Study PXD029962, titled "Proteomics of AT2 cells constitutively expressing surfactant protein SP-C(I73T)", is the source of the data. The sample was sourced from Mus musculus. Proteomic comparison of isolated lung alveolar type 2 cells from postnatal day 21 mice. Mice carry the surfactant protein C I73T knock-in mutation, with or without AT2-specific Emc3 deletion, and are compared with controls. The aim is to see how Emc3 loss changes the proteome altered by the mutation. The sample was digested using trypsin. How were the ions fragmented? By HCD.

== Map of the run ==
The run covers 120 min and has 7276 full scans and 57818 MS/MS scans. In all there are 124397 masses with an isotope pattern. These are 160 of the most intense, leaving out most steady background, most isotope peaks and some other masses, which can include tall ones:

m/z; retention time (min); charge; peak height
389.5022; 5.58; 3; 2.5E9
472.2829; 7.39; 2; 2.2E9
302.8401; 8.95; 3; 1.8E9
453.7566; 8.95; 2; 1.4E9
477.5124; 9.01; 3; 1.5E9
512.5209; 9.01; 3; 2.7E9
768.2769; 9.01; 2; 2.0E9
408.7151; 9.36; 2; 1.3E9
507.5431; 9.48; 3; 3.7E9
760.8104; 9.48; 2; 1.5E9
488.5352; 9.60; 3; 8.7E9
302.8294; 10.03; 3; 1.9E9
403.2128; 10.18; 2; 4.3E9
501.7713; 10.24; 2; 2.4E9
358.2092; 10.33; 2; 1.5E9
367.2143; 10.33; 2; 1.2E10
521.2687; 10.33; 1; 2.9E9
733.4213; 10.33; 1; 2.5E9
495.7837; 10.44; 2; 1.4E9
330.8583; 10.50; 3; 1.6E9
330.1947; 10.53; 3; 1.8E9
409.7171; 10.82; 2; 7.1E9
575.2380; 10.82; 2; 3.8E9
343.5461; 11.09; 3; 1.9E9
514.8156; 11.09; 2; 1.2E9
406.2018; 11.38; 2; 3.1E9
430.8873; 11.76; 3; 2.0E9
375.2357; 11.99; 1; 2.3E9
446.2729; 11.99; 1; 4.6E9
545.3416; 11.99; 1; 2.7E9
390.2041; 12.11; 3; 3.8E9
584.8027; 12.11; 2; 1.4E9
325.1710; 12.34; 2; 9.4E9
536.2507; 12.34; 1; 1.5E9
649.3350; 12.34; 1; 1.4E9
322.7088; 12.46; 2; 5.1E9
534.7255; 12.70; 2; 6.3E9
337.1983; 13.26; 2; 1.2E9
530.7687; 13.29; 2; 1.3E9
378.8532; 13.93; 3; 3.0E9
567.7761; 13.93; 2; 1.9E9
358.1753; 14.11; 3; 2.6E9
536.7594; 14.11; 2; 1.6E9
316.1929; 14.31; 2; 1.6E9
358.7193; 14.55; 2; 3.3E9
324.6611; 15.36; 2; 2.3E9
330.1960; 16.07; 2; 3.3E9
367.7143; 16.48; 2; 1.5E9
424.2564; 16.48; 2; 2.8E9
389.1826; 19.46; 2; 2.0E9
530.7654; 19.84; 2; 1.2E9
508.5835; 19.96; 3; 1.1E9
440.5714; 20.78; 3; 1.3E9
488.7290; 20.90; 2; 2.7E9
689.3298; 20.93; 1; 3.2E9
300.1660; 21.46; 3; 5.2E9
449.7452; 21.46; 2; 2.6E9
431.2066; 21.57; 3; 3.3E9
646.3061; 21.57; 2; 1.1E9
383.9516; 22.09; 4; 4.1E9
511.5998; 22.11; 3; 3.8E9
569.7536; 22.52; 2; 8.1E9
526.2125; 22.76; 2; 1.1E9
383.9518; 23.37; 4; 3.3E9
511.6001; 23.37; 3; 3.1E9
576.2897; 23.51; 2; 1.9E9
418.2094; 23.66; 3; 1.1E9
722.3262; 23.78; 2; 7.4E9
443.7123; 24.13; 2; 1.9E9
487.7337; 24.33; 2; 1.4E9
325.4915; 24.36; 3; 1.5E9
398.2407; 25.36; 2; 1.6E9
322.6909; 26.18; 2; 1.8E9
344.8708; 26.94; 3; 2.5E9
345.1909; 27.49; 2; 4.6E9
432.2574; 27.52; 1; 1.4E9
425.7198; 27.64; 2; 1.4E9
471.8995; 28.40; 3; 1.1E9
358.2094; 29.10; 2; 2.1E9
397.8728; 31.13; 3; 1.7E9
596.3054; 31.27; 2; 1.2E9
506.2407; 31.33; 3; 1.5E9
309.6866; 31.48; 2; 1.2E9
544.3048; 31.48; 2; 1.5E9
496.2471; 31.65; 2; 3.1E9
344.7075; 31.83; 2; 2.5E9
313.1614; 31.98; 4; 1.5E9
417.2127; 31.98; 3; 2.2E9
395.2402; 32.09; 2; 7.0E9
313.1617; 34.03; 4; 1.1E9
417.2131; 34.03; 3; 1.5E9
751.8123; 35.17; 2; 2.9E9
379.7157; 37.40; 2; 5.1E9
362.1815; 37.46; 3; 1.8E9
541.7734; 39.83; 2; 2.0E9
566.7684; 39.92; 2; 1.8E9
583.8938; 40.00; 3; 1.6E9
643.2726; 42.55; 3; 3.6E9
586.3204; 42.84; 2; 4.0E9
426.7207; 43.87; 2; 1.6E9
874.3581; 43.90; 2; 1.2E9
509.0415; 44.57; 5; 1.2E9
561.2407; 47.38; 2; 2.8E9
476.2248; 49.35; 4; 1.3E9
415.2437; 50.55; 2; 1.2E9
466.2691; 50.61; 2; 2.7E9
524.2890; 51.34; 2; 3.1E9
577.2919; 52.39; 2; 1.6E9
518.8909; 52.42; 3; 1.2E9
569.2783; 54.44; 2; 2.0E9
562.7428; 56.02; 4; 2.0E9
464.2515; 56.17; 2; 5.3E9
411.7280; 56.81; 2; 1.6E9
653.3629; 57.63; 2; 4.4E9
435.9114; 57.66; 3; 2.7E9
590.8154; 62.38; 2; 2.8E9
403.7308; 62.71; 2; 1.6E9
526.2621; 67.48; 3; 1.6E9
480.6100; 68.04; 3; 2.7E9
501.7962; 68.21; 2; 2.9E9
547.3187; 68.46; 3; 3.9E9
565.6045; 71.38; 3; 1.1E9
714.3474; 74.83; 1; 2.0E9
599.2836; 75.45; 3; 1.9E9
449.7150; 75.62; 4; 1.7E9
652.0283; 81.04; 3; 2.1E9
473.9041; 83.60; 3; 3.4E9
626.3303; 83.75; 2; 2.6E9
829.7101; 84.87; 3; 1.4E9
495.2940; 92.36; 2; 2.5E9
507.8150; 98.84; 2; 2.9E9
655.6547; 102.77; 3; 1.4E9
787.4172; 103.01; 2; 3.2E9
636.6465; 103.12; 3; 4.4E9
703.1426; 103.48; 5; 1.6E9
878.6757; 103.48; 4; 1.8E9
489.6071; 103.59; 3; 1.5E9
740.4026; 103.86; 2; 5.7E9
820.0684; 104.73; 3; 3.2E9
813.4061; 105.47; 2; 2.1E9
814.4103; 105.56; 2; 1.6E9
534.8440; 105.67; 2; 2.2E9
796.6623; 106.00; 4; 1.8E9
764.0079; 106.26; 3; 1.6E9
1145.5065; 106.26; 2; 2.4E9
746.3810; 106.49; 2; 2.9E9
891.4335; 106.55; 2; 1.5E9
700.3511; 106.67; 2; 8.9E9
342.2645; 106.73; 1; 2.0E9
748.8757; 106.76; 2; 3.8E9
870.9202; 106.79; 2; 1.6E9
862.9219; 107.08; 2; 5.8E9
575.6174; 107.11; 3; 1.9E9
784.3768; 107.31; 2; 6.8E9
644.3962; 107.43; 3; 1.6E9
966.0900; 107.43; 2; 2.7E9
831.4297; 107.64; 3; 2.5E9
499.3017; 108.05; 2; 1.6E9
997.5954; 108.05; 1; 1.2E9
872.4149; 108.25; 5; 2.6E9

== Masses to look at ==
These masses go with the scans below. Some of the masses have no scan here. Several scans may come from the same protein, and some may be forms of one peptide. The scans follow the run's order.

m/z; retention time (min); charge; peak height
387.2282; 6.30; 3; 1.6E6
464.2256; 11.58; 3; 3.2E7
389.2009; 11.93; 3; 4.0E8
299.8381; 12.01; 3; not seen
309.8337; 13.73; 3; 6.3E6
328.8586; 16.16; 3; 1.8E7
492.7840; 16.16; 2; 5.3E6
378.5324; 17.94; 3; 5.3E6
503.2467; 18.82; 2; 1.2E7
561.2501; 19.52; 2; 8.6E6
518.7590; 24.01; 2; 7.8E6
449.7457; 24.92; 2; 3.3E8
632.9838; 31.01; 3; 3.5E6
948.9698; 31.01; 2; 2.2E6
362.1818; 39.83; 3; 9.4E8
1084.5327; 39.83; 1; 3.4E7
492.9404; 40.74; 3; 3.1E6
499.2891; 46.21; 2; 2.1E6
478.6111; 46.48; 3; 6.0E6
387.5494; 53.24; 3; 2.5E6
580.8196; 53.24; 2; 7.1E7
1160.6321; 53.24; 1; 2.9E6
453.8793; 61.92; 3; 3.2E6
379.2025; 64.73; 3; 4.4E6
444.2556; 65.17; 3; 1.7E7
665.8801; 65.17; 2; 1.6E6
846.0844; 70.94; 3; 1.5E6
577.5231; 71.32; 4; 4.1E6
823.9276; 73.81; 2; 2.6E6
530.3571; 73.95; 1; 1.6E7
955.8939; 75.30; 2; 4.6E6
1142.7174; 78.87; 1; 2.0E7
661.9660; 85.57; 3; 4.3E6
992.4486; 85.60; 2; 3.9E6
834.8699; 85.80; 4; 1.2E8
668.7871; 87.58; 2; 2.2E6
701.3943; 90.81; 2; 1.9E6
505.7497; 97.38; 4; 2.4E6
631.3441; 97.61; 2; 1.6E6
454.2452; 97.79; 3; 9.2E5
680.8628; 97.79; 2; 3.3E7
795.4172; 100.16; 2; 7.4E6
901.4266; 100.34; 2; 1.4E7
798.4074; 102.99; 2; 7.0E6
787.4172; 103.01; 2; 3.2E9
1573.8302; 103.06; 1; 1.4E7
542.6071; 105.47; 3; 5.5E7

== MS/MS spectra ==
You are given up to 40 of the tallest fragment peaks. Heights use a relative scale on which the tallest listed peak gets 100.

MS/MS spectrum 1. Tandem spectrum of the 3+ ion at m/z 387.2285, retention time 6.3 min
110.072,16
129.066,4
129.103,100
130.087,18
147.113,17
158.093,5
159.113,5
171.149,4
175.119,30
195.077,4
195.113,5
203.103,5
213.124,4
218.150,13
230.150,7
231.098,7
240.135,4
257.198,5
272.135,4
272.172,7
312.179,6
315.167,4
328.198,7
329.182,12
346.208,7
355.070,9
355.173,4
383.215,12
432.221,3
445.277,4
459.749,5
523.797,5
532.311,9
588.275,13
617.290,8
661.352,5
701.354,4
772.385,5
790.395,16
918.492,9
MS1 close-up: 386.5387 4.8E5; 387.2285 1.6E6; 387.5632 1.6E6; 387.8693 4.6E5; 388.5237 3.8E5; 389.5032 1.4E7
Peptide: IKKEESVQAK (secure, 99%)
From: La-related protein 7 (Larp7, Q05CL8)
Labelled peaks:
147.11  y1
218.15  y2
346.21  y3
445.28  y4
532.31  y5
661.35  y6
790.40  y7
918.49  y8
459.75  y8²⁺
523.80  y9²⁺
129.10  y1-H2O
130.09  y1-NH3
328.20  y3-H2O
329.18  y3-NH3
772.39  y7-H2O
315.17  int(SVQ)

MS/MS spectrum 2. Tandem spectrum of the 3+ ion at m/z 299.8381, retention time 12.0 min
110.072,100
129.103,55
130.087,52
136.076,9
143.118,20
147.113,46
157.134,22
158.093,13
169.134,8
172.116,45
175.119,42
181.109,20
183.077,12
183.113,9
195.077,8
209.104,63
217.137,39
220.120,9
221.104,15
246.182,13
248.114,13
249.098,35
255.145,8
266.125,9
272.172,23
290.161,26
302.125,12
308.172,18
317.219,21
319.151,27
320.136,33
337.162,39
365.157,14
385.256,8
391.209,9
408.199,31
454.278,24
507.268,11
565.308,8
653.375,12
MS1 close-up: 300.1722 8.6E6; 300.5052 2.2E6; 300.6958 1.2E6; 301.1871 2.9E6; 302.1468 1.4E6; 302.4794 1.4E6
Peptide: MLAQHAVK (secure, 99%)
From: Dolichyl-diphosphooligosaccharide--protein glycosyltransferase subunit 2 (Rpn2, Q9DBG6)
Labelled peaks:
147.11  y1
246.18  y2
317.22  y3
454.28  y4
653.38  y6
129.10  y1-H2O
130.09  y1-NH3
565.31  y5-NH3
217.14  a2
308.17  int(HAV)
337.16  int(AQH)
408.20  int(AQHA)
110.07  imm(H)

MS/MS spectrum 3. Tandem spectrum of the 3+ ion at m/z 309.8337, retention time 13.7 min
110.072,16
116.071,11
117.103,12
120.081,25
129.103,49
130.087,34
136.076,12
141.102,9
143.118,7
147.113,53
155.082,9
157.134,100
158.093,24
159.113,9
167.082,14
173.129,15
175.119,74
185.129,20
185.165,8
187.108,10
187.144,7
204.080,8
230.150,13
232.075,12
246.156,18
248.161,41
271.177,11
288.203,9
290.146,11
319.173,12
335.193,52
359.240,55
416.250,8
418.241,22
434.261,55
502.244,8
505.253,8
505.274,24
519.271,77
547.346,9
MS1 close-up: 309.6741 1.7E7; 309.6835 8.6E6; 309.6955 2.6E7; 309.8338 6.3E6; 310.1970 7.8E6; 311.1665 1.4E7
Peptide: IATHGLC(cam)R (uncertain, 60%)
From: Protein FAM91A1 (Fam91a1, Q3UVG3), if the peptide is right
Labelled peaks:
175.12  y1
505.25  y4
185.13  b2
158.09  y1-NH3
157.13  a2
110.07  imm(H)

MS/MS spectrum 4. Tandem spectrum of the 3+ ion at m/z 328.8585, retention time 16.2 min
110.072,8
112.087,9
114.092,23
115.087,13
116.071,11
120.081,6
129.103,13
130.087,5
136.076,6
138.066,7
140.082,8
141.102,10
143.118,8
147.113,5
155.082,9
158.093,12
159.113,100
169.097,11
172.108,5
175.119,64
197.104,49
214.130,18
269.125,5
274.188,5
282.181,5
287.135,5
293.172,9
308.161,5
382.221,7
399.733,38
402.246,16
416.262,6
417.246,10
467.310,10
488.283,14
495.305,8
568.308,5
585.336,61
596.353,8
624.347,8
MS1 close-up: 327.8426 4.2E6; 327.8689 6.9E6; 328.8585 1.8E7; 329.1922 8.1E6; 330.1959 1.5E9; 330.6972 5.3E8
Peptide: SVGRPALER (secure, 99%)
From: Dipeptidyl peptidase 3 (Dpp3, Q99KK7)
Labelled peaks:
175.12  y1
417.25  y3
488.28  y4
585.34  y5
293.17  y5²⁺
399.73  y7²⁺
158.09  y1-NH3
287.14  y2-NH3
568.31  y5-NH3
169.10  b2-H2O
382.22  b4-H2O
159.11  a2
214.13  int(GR)
282.18  int(PAL)
112.09  imm(R-NH3)

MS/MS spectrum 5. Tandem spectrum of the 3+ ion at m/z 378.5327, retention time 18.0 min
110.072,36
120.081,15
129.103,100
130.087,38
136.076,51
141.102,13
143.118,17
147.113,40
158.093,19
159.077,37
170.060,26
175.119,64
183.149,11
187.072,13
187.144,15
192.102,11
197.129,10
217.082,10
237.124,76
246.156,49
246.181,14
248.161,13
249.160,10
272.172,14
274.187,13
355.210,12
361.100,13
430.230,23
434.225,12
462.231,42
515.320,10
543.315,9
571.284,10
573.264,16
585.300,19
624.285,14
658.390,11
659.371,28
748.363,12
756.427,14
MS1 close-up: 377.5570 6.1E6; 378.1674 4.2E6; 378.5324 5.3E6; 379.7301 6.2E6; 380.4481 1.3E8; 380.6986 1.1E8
Peptide: KVSDLESEAR (secure, 99%)
From: Laminin subunit gamma-1 (Lamc1, P02468)
Labelled peaks:
175.12  y1
246.16  y2
462.23  y4
430.23  b4
543.32  b5
158.09  y1-NH3
573.26  y5-H2O
515.32  a5

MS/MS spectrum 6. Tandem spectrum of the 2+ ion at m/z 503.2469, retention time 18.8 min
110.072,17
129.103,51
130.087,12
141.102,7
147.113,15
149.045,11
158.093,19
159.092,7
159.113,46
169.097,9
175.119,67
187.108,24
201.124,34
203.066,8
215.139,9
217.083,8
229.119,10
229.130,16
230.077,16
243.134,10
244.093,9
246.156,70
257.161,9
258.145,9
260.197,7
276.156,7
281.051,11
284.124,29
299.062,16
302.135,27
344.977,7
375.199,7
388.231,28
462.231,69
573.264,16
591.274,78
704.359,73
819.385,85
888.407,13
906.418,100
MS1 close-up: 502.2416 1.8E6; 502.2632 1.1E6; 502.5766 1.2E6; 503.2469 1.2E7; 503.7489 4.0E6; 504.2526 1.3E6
Against scan 5, the neutral mass is about 128.10 Da lighter. Recurring here: scan 5's y1, y2 and y4. Shifted by that mass: scan 5's b4 to 302.14 (b3 here).
Peptide: VSDLESEAR (secure, 99%)
From: Laminin subunit gamma-1 (Lamc1, P02468)
Labelled peaks:
175.12  y1
246.16  y2
375.20  y3
462.23  y4
591.27  y5
704.36  y6
819.39  y7
906.42  y8
187.11  b2
302.14  b3
158.09  y1-NH3
229.13  y2-NH3
573.26  y5-H2O
888.41  y8-H2O
169.10  b2-H2O
284.12  b3-H2O
159.11  a2
201.12  int(DL-CO)
203.07  int(SD)
215.14  int(LE-CO)
217.08  int(ES)
229.12  int(DL)
243.13  int(LE)

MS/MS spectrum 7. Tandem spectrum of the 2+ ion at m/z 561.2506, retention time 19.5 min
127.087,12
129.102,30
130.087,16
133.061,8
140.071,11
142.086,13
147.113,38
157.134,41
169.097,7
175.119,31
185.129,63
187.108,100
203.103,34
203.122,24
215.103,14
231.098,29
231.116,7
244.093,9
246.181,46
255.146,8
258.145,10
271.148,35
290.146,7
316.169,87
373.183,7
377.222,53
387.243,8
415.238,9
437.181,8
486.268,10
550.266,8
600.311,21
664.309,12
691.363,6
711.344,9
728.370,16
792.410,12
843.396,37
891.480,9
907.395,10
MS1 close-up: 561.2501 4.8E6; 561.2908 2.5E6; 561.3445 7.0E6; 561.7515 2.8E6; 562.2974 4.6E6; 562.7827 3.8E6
Peptide: DVDQNLM(ox)DR (secure, 99%)
From: Laminin subunit gamma-1 (Lamc1, P02468)
Labelled peaks:
175.12  y1
290.15  y2
437.18  y3
550.27  y4
664.31  y5
907.40  y7
215.10  b2
373.18  y3-CH4SO
486.27  y4-CH4SO
600.31  y5-CH4SO
728.37  y6-CH4SO
843.40  y7-CH4SO
187.11  a2

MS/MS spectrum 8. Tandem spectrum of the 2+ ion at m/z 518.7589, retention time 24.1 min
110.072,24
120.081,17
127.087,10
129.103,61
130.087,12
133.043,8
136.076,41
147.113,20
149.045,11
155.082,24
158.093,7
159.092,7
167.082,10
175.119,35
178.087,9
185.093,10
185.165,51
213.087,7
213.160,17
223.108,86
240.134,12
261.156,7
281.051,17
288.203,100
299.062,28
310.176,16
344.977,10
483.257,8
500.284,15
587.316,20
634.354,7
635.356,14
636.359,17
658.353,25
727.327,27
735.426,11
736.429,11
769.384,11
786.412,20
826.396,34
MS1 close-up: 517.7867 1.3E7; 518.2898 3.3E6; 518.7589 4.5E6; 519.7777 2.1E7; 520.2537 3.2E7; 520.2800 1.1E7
Peptide: SYQASPDLR (secure, 99%)
From: Dedicator of cytokinesis protein 8 (Dock8, Q8C147)
Labelled peaks:
175.12  y1
288.20  y2
500.28  y4
587.32  y5
658.35  y6
786.41  y7
158.09  y1-NH3
483.26  y4-NH3
769.38  y7-NH3
223.11  a2
167.08  int(SP-H2O)
185.09  int(SP)
213.09  int(PD)
136.08  imm(Y)

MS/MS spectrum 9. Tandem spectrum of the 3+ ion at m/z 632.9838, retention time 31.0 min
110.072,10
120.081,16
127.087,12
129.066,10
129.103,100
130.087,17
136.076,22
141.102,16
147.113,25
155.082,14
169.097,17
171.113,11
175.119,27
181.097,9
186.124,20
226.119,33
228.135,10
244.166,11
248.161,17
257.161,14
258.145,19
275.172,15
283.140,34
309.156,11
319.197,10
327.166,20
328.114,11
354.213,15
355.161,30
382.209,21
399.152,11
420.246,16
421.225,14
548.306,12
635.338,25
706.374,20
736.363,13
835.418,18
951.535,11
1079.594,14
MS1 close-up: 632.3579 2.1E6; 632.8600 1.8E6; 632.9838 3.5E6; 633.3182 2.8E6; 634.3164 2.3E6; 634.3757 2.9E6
Peptide: GPQVPAGEPTQEASGATATK (secure, 99%)
From: ATP-binding cassette sub-family D member 1 (Abcd1, P48410)
Labelled peaks:
147.11  y1
248.16  y2
319.20  y3
420.25  y4
548.31  y6
635.34  y7
706.37  y8
835.42  y9
155.08  b2
283.14  b3
382.21  b4
736.36  b8
129.10  y1-H2O
130.09  y1-NH3
127.09  a2
354.21  a4
226.12  int(PAG)
309.16  int(PTQ-H2O)
327.17  int(PTQ)
355.16  int(PAGE)

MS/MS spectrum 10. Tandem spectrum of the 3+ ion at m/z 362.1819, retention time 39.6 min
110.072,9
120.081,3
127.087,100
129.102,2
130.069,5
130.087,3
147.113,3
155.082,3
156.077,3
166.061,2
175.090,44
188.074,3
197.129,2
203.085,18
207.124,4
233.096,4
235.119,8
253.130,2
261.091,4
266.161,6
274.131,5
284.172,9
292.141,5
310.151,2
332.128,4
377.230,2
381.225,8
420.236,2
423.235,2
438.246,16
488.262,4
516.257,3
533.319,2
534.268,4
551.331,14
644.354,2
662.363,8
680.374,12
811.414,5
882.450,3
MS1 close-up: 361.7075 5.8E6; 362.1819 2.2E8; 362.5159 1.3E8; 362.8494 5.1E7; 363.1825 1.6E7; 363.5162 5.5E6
Peptide: AMAMELGPHK (secure, 99%)
From: Carbonyl reductase [NADPH] 2 (Cbr2, P08074)
Labelled peaks:
147.11  y1
284.17  y2
381.23  y3
438.25  y4
551.33  y5
680.37  y6
811.41  y7
882.45  y8
203.09  b2
129.10  y1-H2O
130.09  y1-NH3
266.16  y2-H2O
420.24  y4-H2O
662.36  y6-H2O
175.09  a2
127.09  int(GP-CO)
155.08  int(GP)
207.12  int(PH-CO)
233.10  int(ME-CO)
235.12  int(PH)
261.09  int(ME)
292.14  int(GPH)
332.13  int(AME)
110.07  imm(H)

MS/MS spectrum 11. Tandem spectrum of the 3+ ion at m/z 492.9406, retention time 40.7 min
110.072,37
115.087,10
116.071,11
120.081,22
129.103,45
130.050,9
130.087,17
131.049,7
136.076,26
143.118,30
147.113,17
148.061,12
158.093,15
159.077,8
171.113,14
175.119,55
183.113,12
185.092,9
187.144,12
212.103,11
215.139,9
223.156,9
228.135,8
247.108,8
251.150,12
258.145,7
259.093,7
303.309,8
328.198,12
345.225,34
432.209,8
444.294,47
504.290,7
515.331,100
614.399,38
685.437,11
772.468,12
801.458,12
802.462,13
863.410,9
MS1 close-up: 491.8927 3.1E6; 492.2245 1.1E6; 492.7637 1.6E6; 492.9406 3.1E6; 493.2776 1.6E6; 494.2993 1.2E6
Peptide: TSKDTTASAVAVGLR (secure, 99%)
From: Trifunctional enzyme subunit alpha, mitochondrial (Hadha, Q8BMS1)
Labelled peaks:
175.12  y1
345.23  y3
444.29  y4
515.33  y5
614.40  y6
685.44  y7
772.47  y8
432.21  b4
863.41  b9
158.09  y1-NH3
328.20  y3-NH3
143.12  int(AV-CO)
159.08  int(AS)
171.11  int(AV)
228.14  int(AVG)
258.15  int(SAV)

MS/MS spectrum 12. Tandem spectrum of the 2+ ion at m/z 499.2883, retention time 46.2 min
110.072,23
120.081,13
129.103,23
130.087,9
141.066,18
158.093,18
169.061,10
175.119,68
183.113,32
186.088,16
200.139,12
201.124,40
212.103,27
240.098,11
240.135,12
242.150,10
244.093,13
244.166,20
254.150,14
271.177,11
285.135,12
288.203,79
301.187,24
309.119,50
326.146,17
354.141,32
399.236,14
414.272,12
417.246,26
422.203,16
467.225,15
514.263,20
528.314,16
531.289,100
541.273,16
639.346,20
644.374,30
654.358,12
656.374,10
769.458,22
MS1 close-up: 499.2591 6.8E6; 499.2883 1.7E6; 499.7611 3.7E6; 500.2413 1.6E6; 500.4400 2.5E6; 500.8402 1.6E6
Peptide: EVLQNLGPK (secure, 99%)
From: Dihydropyrimidinase-like 3 (Dpysl3, E9PWE8)
Labelled peaks:
244.17  y2
301.19  y3
414.27  y4
528.31  y5
656.37  y6
769.46  y7
129.10  y1-H2O
130.09  y1-NH3
639.35  y6-NH3
201.12  a2

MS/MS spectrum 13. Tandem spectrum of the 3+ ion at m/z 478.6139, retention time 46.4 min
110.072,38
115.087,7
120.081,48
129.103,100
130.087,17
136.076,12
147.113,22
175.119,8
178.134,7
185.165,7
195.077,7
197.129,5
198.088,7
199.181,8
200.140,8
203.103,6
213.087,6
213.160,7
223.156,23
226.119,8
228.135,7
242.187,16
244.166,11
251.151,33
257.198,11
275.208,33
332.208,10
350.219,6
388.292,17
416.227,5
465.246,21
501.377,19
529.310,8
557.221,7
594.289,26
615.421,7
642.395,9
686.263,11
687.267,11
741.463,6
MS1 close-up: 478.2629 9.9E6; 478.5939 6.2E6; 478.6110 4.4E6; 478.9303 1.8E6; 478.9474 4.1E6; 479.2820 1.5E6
Peptide: none found

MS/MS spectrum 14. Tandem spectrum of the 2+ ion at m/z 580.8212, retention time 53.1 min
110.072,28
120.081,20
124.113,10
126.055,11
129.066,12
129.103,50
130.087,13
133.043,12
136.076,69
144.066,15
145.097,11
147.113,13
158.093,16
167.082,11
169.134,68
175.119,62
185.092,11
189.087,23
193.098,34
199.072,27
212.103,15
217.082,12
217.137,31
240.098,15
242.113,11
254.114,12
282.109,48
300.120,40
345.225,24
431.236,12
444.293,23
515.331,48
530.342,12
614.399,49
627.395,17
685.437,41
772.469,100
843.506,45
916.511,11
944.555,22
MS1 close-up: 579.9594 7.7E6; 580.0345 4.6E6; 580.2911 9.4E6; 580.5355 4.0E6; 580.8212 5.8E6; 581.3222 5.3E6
Compared with scan 11, this peptide measures about 316.17 Da lighter. Recurring here: that scan's y1, y3, y4, y5, y6, y7 and y8.
Peptide: DTTASAVAVGLR (secure, 99%)
From: Trifunctional enzyme subunit alpha, mitochondrial (Hadha, Q8BMS1)
Labelled peaks:
175.12  y1
345.23  y3
444.29  y4
515.33  y5
614.40  y6
685.44  y7
772.47  y8
843.51  y9
944.56  y10
217.08  b2
158.09  y1-NH3
199.07  b2-H2O
300.12  b3-H2O
189.09  a2

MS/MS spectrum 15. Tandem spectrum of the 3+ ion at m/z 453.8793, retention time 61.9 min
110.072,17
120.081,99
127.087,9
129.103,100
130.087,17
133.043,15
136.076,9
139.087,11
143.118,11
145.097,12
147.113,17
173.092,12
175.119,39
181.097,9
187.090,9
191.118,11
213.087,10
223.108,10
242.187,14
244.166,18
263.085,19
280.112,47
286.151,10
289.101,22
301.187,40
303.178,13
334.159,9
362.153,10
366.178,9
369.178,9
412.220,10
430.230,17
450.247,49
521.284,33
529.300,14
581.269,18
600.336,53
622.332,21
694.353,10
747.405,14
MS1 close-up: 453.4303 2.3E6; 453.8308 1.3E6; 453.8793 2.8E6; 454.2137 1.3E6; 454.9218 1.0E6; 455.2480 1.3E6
Peptide: MMVMSSATAFQR (favoured, 75%)
Labelled peaks:
175.12  y1
303.18  y2
450.25  y3
521.28  y4
622.33  y5
263.09  b2
362.15  b3
286.15  y2-NH3
334.16  a3
120.08  imm(F)

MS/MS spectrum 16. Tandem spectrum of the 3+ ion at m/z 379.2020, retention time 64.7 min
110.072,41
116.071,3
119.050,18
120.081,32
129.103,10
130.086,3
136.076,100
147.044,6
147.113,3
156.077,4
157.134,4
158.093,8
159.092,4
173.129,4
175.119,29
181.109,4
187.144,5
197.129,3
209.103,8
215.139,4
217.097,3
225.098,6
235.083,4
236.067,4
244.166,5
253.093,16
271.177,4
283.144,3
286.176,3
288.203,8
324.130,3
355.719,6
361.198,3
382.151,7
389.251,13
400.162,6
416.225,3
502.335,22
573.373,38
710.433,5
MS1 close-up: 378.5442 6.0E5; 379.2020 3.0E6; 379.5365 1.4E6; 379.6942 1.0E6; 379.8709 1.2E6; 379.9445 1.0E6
Peptide: YFDHALTLR (secure, 99%)
From: Protein FAM91A1 (Fam91a1, Q3UVG3)
Labelled peaks:
175.12  y1
288.20  y2
389.25  y3
502.34  y4
573.37  y5
710.43  y6
355.72  y6²⁺
158.09  y1-NH3
271.18  y2-NH3
283.14  a2
181.11  int(HA-CO)
187.14  int(LT-CO)
197.13  int(LT-H2O)
209.10  int(HA)
215.14  int(LT)
225.10  int(DH-CO)
253.09  int(DH)
286.18  int(ALT)
324.13  int(DHA)
400.16  int(FDH)
110.07  imm(H)
120.08  imm(F)
136.08  imm(Y)

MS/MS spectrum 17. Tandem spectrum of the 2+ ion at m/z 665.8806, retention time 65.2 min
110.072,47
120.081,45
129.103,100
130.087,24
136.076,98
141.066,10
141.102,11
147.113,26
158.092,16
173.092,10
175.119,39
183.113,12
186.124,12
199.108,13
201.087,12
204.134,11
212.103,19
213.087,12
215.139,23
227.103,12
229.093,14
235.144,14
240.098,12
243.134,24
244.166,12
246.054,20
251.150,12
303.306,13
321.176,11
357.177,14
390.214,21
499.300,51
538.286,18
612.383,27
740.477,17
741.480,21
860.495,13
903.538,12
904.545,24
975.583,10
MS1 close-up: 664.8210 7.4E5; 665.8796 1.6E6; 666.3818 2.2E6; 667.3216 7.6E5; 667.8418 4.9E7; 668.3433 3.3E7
Peptide: LENAYKIPNLR (secure, 99%)
From: Aldehyde oxidase 3 (Aox3, G3X982)
Labelled peaks:
175.12  y1
499.30  y4
612.38  y5
740.48  y6
903.54  y7
243.13  b2
357.18  b3
158.09  y1-NH3
215.14  a2
136.08  imm(Y)

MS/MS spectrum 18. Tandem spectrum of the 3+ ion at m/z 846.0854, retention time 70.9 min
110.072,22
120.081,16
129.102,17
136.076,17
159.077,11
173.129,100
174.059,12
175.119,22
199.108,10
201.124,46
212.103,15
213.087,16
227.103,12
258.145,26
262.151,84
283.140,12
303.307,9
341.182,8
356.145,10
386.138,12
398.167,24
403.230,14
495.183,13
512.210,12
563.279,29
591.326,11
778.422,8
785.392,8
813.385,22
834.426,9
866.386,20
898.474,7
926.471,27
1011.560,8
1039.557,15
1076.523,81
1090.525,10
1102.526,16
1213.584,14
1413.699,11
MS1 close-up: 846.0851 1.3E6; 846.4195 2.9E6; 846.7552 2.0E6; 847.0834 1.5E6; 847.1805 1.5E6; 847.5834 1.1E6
Peptide: TVGTPGQDNPGVSLHPLSTDSVDSR (probable, 90%)
From: Rho guanine nucleotide exchange factor 1 (Arhgef1, Q61210)
Labelled peaks:
175.12  y1
262.15  y2
563.28  y5
866.39  y8
1076.52  y10
1213.58  y11
1413.70  y13
785.39  y15²⁺
201.12  b2
258.15  b3
341.18  b4-H2O
173.13  a2
159.08  int(GT)
199.11  int(TP)
212.10  int(NP)
283.14  int(PGQ)
398.17  int(PGQD)
512.21  int(PGQDN)
591.33  int(PGVSLH)
110.07  imm(H)

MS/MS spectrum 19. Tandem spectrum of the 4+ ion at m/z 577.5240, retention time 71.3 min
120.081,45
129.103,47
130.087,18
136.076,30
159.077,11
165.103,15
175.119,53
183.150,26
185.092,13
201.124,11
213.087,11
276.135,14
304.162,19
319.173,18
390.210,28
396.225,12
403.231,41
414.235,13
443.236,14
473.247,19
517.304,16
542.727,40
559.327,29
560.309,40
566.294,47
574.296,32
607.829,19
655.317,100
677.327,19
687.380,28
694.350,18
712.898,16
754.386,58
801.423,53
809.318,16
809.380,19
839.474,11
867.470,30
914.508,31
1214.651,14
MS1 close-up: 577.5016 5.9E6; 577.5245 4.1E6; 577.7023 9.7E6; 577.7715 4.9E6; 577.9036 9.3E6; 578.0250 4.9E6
Peptide: FQSSHH(cam)STDITSLDQYVER (outside chance, 15%) or FQSSH(cam)HSTDITSLDQYVER (outside chance, 15%)
From: Endoplasmin (Hsp90b1, P08113), if the peptide is right
Labelled peaks (top candidate):
175.12  y1
304.16  y2
403.23  y3
566.29  y4
694.35  y5
809.38  y6
276.14  b2
542.73  b9²⁺
677.33  y5-NH3
120.08  imm(F)
136.08  imm(Y)

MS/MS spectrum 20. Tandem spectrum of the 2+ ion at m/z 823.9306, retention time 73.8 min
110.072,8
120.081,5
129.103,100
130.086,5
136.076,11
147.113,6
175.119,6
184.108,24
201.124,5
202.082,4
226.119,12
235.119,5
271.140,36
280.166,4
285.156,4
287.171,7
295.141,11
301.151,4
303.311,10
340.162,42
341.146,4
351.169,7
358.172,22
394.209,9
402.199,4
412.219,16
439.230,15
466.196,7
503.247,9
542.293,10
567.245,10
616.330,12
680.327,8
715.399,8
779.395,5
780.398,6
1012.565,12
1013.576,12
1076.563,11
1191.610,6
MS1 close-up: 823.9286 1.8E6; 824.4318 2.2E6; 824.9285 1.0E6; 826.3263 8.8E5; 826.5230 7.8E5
Peptide: (cam)-VNSVNPTVVLTDM(ox)GK (favoured, 75%)
From: Carbonyl reductase [NADPH] 2 (Cbr2, P08074), if the peptide is right
Labelled peaks:
147.11  y1
351.17  y3
466.20  y4
567.25  y5
680.33  y6
779.40  y7
1076.56  y10
271.14  b2
358.17  b3
130.09  y1-NH3
287.17  y3-CH4SO
402.20  y4-CH4SO
503.25  y5-CH4SO
616.33  y6-CH4SO
715.40  y7-CH4SO
1012.57  y10-CH4SO
340.16  b3-H2O
341.15  b3-NH3
439.23  b4-H2O
129.10  a1
201.12  int(TV)
202.08  int(NS)
301.15  int(NSV)
412.22  int(VNPT)
1013.58  y10-CH4SO 13C

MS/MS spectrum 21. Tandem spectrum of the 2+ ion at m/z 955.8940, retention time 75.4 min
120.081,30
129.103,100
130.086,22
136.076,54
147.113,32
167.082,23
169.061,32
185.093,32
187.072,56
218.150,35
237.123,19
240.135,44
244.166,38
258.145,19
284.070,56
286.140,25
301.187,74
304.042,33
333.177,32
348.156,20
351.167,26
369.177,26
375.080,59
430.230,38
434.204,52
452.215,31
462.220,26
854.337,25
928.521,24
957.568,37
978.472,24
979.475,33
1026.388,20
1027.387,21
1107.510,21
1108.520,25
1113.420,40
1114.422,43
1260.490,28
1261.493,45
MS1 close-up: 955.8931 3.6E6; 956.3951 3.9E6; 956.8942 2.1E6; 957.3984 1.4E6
Peptide: EGVTTYFSGDC(cam)TMEDAK (secure, 99%)
From: Dipeptidyl peptidase 3 (Dpp3, Q99KK7)
Labelled peaks:
147.11  y1
218.15  y2
333.18  y3
462.22  y4
854.34  y7
1026.39  y9
1113.42  y10
1260.49  y11
187.07  b2
286.14  b3
129.10  y1-H2O
130.09  y1-NH3
169.06  b2-H2O
369.18  b4-H2O
258.15  a3
120.08  imm(F)
136.08  imm(Y)
1027.39  y9 13C
1114.42  y10 13C

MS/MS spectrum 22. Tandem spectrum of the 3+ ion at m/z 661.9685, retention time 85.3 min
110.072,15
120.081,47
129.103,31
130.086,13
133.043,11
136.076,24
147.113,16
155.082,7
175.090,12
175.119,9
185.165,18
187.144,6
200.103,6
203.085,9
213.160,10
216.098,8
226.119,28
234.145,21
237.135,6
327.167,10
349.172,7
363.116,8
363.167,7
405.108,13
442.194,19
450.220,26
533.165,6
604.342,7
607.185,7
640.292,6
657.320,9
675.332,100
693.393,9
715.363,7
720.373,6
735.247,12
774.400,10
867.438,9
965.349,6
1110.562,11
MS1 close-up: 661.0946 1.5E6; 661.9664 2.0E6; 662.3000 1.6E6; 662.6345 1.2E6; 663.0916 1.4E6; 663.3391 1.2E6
Peptide: MAC(cam)EDQFTNLVPQTDSK (secure, 99%)
From: Aldehyde oxidase 3 (Aox3, G3X982)
Labelled peaks:
147.11  y1
234.15  y2
349.17  y3
175.09  y3²⁺
450.22  y4
675.33  y6
774.40  y7
203.09  b2
363.12  b3
607.19  b5
735.25  b6
129.10  y1-H2O
130.09  y1-NH3
657.32  y6-H2O
965.35  b8-H2O
185.17  int(LV-CO)
213.16  int(LV)
216.10  int(TN)
226.12  int(PQ)
327.17  int(PQT)
363.17  int(FTN)
405.11  int(C(cam)ED)
442.19  int(PQTD)
533.17  int(C(cam)EDQ)
120.08  imm(F)
133.04  imm(C(cam))

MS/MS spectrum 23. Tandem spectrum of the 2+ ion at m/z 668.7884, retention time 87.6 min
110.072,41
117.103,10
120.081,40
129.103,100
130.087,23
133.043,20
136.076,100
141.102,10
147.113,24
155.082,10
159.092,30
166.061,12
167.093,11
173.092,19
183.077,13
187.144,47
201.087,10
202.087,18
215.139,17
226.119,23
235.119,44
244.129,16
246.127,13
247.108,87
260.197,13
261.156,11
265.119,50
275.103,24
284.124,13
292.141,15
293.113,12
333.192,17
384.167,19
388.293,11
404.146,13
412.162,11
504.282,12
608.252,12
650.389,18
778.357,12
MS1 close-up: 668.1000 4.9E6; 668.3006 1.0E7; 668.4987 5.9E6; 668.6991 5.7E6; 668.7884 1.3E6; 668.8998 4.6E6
Peptide: EGGWEAVC(cam)DWK (probable, 90%)
From: ATP-binding cassette sub-family D member 1 (Abcd1, P48410)
Labelled peaks:
147.11  y1
333.19  y2
608.25  y4
778.36  y6
129.10  y1-H2O
130.09  y1-NH3
412.16  b4-H2O
133.04  imm(C(cam))
159.09  imm(W)

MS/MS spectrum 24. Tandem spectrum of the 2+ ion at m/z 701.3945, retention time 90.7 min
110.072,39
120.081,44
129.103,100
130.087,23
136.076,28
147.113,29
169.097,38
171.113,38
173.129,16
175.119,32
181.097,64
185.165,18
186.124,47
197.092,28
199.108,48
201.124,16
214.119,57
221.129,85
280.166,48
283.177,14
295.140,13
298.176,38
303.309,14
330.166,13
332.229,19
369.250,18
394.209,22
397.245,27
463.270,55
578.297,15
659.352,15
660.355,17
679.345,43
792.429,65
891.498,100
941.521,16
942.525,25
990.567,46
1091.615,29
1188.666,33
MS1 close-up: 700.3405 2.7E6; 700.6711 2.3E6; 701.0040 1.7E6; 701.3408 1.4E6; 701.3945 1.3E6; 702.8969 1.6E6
Peptide: VNPTVVLTDMGKK (secure, 99%)
From: Carbonyl reductase [NADPH] 2 (Cbr2, P08074)
Labelled peaks:
147.11  y1
332.23  y3
463.27  y4
578.30  y5
679.35  y6
792.43  y7
891.50  y8
990.57  y9
1091.62  y10
1188.67  y11
214.12  b2
129.10  y1-H2O
130.09  y1-NH3
197.09  b2-NH3
394.21  b4-H2O
186.12  a2
283.18  a3
171.11  int(PT-CO)
173.13  int(TV-CO)
181.10  int(PT-H2O)
199.11  int(PT)
201.12  int(TV)
280.17  int(PTV-H2O)
298.18  int(PTV)
330.17  int(LTD)
397.25  int(PTVV)

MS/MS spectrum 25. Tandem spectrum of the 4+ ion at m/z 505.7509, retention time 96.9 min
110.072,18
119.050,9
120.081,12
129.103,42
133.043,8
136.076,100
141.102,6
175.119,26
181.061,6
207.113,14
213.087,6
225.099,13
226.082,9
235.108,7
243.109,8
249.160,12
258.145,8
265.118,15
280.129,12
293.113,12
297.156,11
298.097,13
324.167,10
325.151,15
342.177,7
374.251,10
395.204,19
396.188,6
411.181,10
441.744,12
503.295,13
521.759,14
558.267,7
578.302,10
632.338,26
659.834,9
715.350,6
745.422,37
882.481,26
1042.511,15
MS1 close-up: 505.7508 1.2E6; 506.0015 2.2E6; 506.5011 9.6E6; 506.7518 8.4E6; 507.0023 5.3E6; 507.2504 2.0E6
Peptide: (pyro)-QNIAYEYLC(cam)HLEEAKR (probable, 90%)
From: Ras GTPase-activating-like protein IQGAP2 (Iqgap2, Q3UQ44)
Labelled peaks:
175.12  y1
374.25  y3
503.30  y4
632.34  y5
745.42  y6
882.48  y7
441.74  y7²⁺
1042.51  y8
521.76  y8²⁺
578.30  y9²⁺
659.83  y10²⁺
226.08  b2
715.35  y11-H2O²⁺
207.11  int(AY-CO)
235.11  int(AY)
265.12  int(YE-CO)
293.11  int(YE)
298.10  int(C(cam)H)
411.18  int(LC(cam)H)
110.07  imm(H)
133.04  imm(C(cam))
136.08  imm(Y)

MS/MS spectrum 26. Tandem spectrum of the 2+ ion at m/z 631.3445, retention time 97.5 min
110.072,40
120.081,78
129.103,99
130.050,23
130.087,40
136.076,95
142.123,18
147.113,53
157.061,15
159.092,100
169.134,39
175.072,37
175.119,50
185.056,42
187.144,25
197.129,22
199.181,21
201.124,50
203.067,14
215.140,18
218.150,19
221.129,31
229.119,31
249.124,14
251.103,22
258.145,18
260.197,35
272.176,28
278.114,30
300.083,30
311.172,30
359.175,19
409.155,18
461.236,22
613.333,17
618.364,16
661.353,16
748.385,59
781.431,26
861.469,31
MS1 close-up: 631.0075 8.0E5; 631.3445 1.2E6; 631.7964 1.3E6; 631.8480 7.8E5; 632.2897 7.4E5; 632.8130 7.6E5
Peptide: ITWISSLGGEAK (secure, 99%)
From: Nectin-2 (Nectin2, P32507)
Labelled peaks:
147.11  y1
218.15  y2
461.24  y5
661.35  y7
748.39  y8
861.47  y9
215.14  b2
129.10  y1-H2O
130.09  y1-NH3
201.12  y2-NH3
197.13  b2-H2O
187.14  a2
258.15  int(SLG)
159.09  imm(W)

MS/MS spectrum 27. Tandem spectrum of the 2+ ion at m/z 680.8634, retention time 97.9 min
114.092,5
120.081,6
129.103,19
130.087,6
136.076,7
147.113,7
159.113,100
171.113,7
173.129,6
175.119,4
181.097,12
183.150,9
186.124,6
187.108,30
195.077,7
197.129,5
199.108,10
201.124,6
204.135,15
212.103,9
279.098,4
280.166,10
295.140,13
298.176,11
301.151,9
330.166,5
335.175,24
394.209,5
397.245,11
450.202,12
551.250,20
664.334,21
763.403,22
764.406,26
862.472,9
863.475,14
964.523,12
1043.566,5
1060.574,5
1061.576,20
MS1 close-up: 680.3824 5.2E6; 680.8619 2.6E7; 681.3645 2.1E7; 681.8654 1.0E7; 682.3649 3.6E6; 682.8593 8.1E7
Peptide: SVNPTVVLTDMGK (secure, 99%)
From: Carbonyl reductase [NADPH] 2 (Cbr2, P08074)
Labelled peaks:
147.11  y1
204.14  y2
335.18  y3
450.20  y4
551.25  y5
664.33  y6
763.40  y7
862.47  y8
1060.57  y10
187.11  b2
301.15  b3
129.10  y1-H2O
130.09  y1-NH3
186.12  y2-H2O
159.11  a2
171.11  int(PT-CO)
173.13  int(TV-CO)
181.10  int(PT-H2O)
199.11  int(PT)
201.12  int(TV)
212.10  int(NP)
280.17  int(PTV-H2O)
298.18  int(PTV)
330.17  int(LTD)
397.25  int(PTVV)

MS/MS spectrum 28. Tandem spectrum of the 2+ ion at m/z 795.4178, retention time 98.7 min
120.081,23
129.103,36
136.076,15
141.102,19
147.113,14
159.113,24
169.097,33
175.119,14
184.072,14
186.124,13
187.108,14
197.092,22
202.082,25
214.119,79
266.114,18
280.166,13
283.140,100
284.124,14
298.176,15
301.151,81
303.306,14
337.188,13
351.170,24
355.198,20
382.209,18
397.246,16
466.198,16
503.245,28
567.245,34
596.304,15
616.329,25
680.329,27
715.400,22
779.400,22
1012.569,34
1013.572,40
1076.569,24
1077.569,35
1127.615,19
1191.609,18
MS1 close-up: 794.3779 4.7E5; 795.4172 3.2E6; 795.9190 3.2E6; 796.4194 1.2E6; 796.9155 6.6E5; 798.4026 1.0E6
Peptide: VNSVNPTVVLTDM(ox)GK (secure, 99%)
From: Carbonyl reductase [NADPH] 2 (Cbr2, P08074)
Labelled peaks:
147.11  y1
351.17  y3
466.20  y4
567.25  y5
680.33  y6
779.40  y7
1076.57  y10
214.12  b2
301.15  b3
129.10  y1-H2O
187.11  y2-NH3
503.25  y5-CH4SO
616.33  y6-CH4SO
715.40  y7-CH4SO
1012.57  y10-CH4SO
197.09  b2-NH3
283.14  b3-H2O
284.12  b3-NH3
382.21  b4-H2O
186.12  a2
184.07  int(NS-H2O)
202.08  int(NS)
280.17  int(PTV-H2O)
298.18  int(PTV)
397.25  int(PTVV)
1013.57  y10-CH4SO 13C

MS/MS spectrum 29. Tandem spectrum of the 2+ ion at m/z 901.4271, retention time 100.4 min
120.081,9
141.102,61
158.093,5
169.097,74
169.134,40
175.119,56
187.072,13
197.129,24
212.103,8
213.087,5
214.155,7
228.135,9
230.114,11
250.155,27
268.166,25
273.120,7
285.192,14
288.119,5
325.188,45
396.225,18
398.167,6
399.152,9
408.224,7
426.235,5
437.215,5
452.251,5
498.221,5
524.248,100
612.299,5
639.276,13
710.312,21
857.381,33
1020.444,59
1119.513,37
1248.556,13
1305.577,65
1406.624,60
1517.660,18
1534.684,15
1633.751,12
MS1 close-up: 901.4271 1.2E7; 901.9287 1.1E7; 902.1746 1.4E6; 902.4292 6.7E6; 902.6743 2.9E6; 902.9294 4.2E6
Peptide: APVQTGEVYFADSFDR (favoured, 75%)
Labelled peaks:
175.12  y1
437.22  y3
524.25  y4
639.28  y5
710.31  y6
857.38  y7
1020.44  y8
1119.51  y9
1248.56  y10
1305.58  y11
1406.62  y12
1534.68  y13
1633.75  y14
169.10  b2
268.17  b3
396.23  b4
158.09  y1-NH3
273.12  y2-NH3
1517.66  y13-NH3
250.16  b3-H2O
141.10  a2
169.13  int(PV-CO)
187.07  int(GE)
197.13  int(PV)
212.10  int(QT-H2O)
228.14  int(VQ)
230.11  int(QT)
288.12  int(TGE)
325.19  int(PVQ)
426.24  int(PVQT)
612.30  int(PVQTGE)
120.08  imm(F)

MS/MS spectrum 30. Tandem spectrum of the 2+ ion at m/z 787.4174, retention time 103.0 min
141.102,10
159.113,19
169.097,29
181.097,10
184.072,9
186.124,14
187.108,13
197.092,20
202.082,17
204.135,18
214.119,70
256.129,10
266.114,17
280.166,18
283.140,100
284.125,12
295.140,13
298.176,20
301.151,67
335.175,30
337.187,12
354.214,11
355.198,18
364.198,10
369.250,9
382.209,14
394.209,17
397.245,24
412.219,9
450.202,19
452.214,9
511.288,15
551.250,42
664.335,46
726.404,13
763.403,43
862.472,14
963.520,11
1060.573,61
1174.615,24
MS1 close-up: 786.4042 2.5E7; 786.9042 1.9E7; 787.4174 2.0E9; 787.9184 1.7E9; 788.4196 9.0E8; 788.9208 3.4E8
Compared with scan 28, this peptide measures about 16.00 Da lighter. Shared peaks include that scan's b2 and b3. Moved by the same mass: scan 28's y3 to 335.18, y4 to 450.20, y5 to 551.25, y6 to 664.34, y7 to 763.40.
Peptide: VNSVNPTVVLTDMGK (secure, 99%)
From: Carbonyl reductase [NADPH] 2 (Cbr2, P08074)
Labelled peaks:
204.14  y2
335.18  y3
450.20  y4
551.25  y5
664.34  y6
763.40  y7
382.21  y7²⁺
862.47  y8
963.52  y9
1060.57  y10
1174.62  y11
214.12  b2
301.15  b3
187.11  y2-NH3
197.09  b2-NH3
283.14  b3-H2O
284.13  b3-NH3
186.12  a2
184.07  int(NS-H2O)
202.08  int(NS)
280.17  int(PTV-H2O)
298.18  int(PTV)
397.25  int(PTVV)
412.22  int(VNPT)

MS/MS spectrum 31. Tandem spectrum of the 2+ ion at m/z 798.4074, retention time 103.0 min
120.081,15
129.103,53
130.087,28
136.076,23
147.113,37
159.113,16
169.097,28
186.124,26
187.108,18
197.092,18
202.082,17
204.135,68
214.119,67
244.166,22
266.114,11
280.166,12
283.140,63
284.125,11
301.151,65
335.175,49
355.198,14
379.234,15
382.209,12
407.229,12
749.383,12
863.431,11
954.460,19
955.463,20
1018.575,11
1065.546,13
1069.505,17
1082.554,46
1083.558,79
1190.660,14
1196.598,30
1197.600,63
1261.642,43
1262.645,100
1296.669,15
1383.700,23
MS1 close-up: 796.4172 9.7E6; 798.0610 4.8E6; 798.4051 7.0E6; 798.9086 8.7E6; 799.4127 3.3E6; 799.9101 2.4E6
Compared with scan 30, this peptide measures about 21.98 Da heavier. Recurring here: that scan's b2, b3, y2 and y3. Moved by the same mass: that scan's y10 to 1082.55, y11 to 1196.60.
Peptide: VNSVNPTVVLTDMGK and a sodium ion in place of a proton (+21.982 Da), position not fixed by the fragments (probable, 90%)
From: Carbonyl reductase [NADPH] 2 (Cbr2, P08074)
Labelled peaks:
147.11  y1
204.14  y2
335.18  y3
1082.55  y10
1196.60  y11
214.12  b2
301.15  b3
1261.64  b12
129.10  y1-H2O
130.09  y1-NH3
187.11  y2-NH3
197.09  b2-NH3
283.14  b3-H2O
284.13  b3-NH3
382.21  b4-H2O
186.12  a2
202.08  int(NS)

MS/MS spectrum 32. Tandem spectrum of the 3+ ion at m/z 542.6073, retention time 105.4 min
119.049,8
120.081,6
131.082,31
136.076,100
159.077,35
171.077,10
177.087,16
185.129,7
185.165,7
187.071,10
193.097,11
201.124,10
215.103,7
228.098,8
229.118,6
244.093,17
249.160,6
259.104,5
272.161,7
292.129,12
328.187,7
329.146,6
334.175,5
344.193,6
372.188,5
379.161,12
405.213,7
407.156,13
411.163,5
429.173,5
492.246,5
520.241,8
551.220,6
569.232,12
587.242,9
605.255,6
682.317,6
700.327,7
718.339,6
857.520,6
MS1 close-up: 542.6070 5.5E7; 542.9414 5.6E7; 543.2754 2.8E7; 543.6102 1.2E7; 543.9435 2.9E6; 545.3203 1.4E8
Peptide: SASTSGGGILVDAGYLAS (uncertain, 60%)
From: Carbonyl reductase [NADPH] 2 (Cbr2, P08074), if the peptide is right
Labelled peaks:
177.09  y2
159.08  b2
605.26  b8
718.34  b9
272.16  y3-H2O
492.25  y5-H2O
228.10  b3-H2O
329.15  b4-H2O
587.24  b8-H2O
700.33  b9-H2O
131.08  a2
185.13  int(LA)
187.07  int(DA)
215.10  int(VD)
244.09  int(DAG)
259.10  int(SGGG)
292.13  int(AGY)
328.19  int(LVD)
334.18  int(GYL)
405.21  int(AGYL)
407.16  int(DAGY)
136.08  imm(Y)

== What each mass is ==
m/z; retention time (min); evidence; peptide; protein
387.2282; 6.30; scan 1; IKKEESVQAK; Larp7
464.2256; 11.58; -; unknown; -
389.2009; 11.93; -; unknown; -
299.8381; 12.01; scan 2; MLAQHAVK; Rpn2
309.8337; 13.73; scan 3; IATHGLC(cam)R (uncertain); Fam91a1, if the peptide is right
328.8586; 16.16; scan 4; SVGRPALER; Dpp3
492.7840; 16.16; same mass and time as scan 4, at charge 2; SVGRPALER; Dpp3
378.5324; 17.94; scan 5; KVSDLESEAR; Lamc1
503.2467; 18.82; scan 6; VSDLESEAR; Lamc1
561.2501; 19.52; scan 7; DVDQNLM(ox)DR; Lamc1
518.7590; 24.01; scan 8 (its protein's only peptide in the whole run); SYQASPDLR; Dock8 (rests on one peptide)
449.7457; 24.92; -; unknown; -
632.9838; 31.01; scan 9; GPQVPAGEPTQEASGATATK; Abcd1
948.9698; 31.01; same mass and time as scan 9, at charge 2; GPQVPAGEPTQEASGATATK; Abcd1
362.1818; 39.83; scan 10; AMAMELGPHK; Cbr2
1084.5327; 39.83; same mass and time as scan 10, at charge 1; AMAMELGPHK; Cbr2
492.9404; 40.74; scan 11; TSKDTTASAVAVGLR; Hadha
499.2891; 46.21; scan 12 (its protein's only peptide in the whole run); EVLQNLGPK; Dpysl3 (rests on one peptide)
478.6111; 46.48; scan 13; unknown; -
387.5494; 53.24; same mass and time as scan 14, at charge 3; DTTASAVAVGLR; Hadha
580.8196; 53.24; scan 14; DTTASAVAVGLR; Hadha
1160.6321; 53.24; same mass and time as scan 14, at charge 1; DTTASAVAVGLR; Hadha
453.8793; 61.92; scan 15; MMVMSSATAFQR (uncertain); -
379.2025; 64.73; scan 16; YFDHALTLR; Fam91a1
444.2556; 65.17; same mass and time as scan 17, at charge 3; LENAYKIPNLR; Aox3
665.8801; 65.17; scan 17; LENAYKIPNLR; Aox3
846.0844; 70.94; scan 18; TVGTPGQDNPGVSLHPLSTDSVDSR; Arhgef1
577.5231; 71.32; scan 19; FQSSHH(cam)STDITSLDQYVER (only a guess); Hsp90b1, if the peptide is right
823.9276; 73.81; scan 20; (cam)-VNSVNPTVVLTDM(ox)GK (uncertain); Cbr2, if the peptide is right
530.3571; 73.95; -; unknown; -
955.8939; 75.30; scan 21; EGVTTYFSGDC(cam)TMEDAK; Dpp3
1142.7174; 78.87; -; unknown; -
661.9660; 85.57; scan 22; MAC(cam)EDQFTNLVPQTDSK; Aox3
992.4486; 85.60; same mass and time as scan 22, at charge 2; MAC(cam)EDQFTNLVPQTDSK; Aox3
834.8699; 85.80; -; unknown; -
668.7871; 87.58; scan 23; EGGWEAVC(cam)DWK; Abcd1
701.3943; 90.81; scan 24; VNPTVVLTDMGKK; Cbr2
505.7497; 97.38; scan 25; (pyro)-QNIAYEYLC(cam)HLEEAKR; Iqgap2
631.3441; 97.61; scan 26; ITWISSLGGEAK; Nectin2
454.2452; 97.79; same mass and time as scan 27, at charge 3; SVNPTVVLTDMGK; Cbr2
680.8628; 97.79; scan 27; SVNPTVVLTDMGK; Cbr2
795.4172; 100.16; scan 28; VNSVNPTVVLTDM(ox)GK; Cbr2
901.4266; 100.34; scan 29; APVQTGEVYFADSFDR (uncertain); -
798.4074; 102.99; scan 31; VNSVNPTVVLTDMGK, carrying a sodium ion in place of a proton (+21.982 Da) at an undetermined site; Cbr2
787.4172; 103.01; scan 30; VNSVNPTVVLTDMGK; Cbr2
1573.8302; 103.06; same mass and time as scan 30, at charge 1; VNSVNPTVVLTDMGK; Cbr2
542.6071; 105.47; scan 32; SASTSGGGILVDAGYLAS (uncertain); Cbr2, if the peptide is right

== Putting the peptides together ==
- Scans 4 and 21: 2 peptides of Dipeptidyl peptidase 3 (Dpp3, Q99KK7). These scans cover residues 166-182 and 612-620 of its 738 residues.
- Scans 5, 6 and 7: 3 peptides of Laminin subunit gamma-1 (Lamc1, P02468). These scans cover residues 1092-1100 and 1555-1564 of its 1607 residues.
- Scans 9 and 23: 2 peptides of ATP-binding cassette sub-family D member 1 (Abcd1, P48410). These scans cover residues 45-64 and 592-602 of its 736 residues.
- Scans 10, 24, 27, 28, 30 and 31: 4 peptides of Carbonyl reductase [NADPH] 2 (Cbr2, P08074). These scans cover residues 162-171 and 174-189 of its 244 residues. Scans 20 and 32 may belong here too.
- Scans 11 and 14: 2 peptides of Trifunctional enzyme subunit alpha, mitochondrial (Hadha, Q8BMS1). These scans cover residues 517-531 of its 763 residues.
- Scans 17 and 22: 2 peptides of Aldehyde oxidase 3 (Aox3, G3X982). These scans cover residues 890-900 and 1309-1325 of its 1335 residues.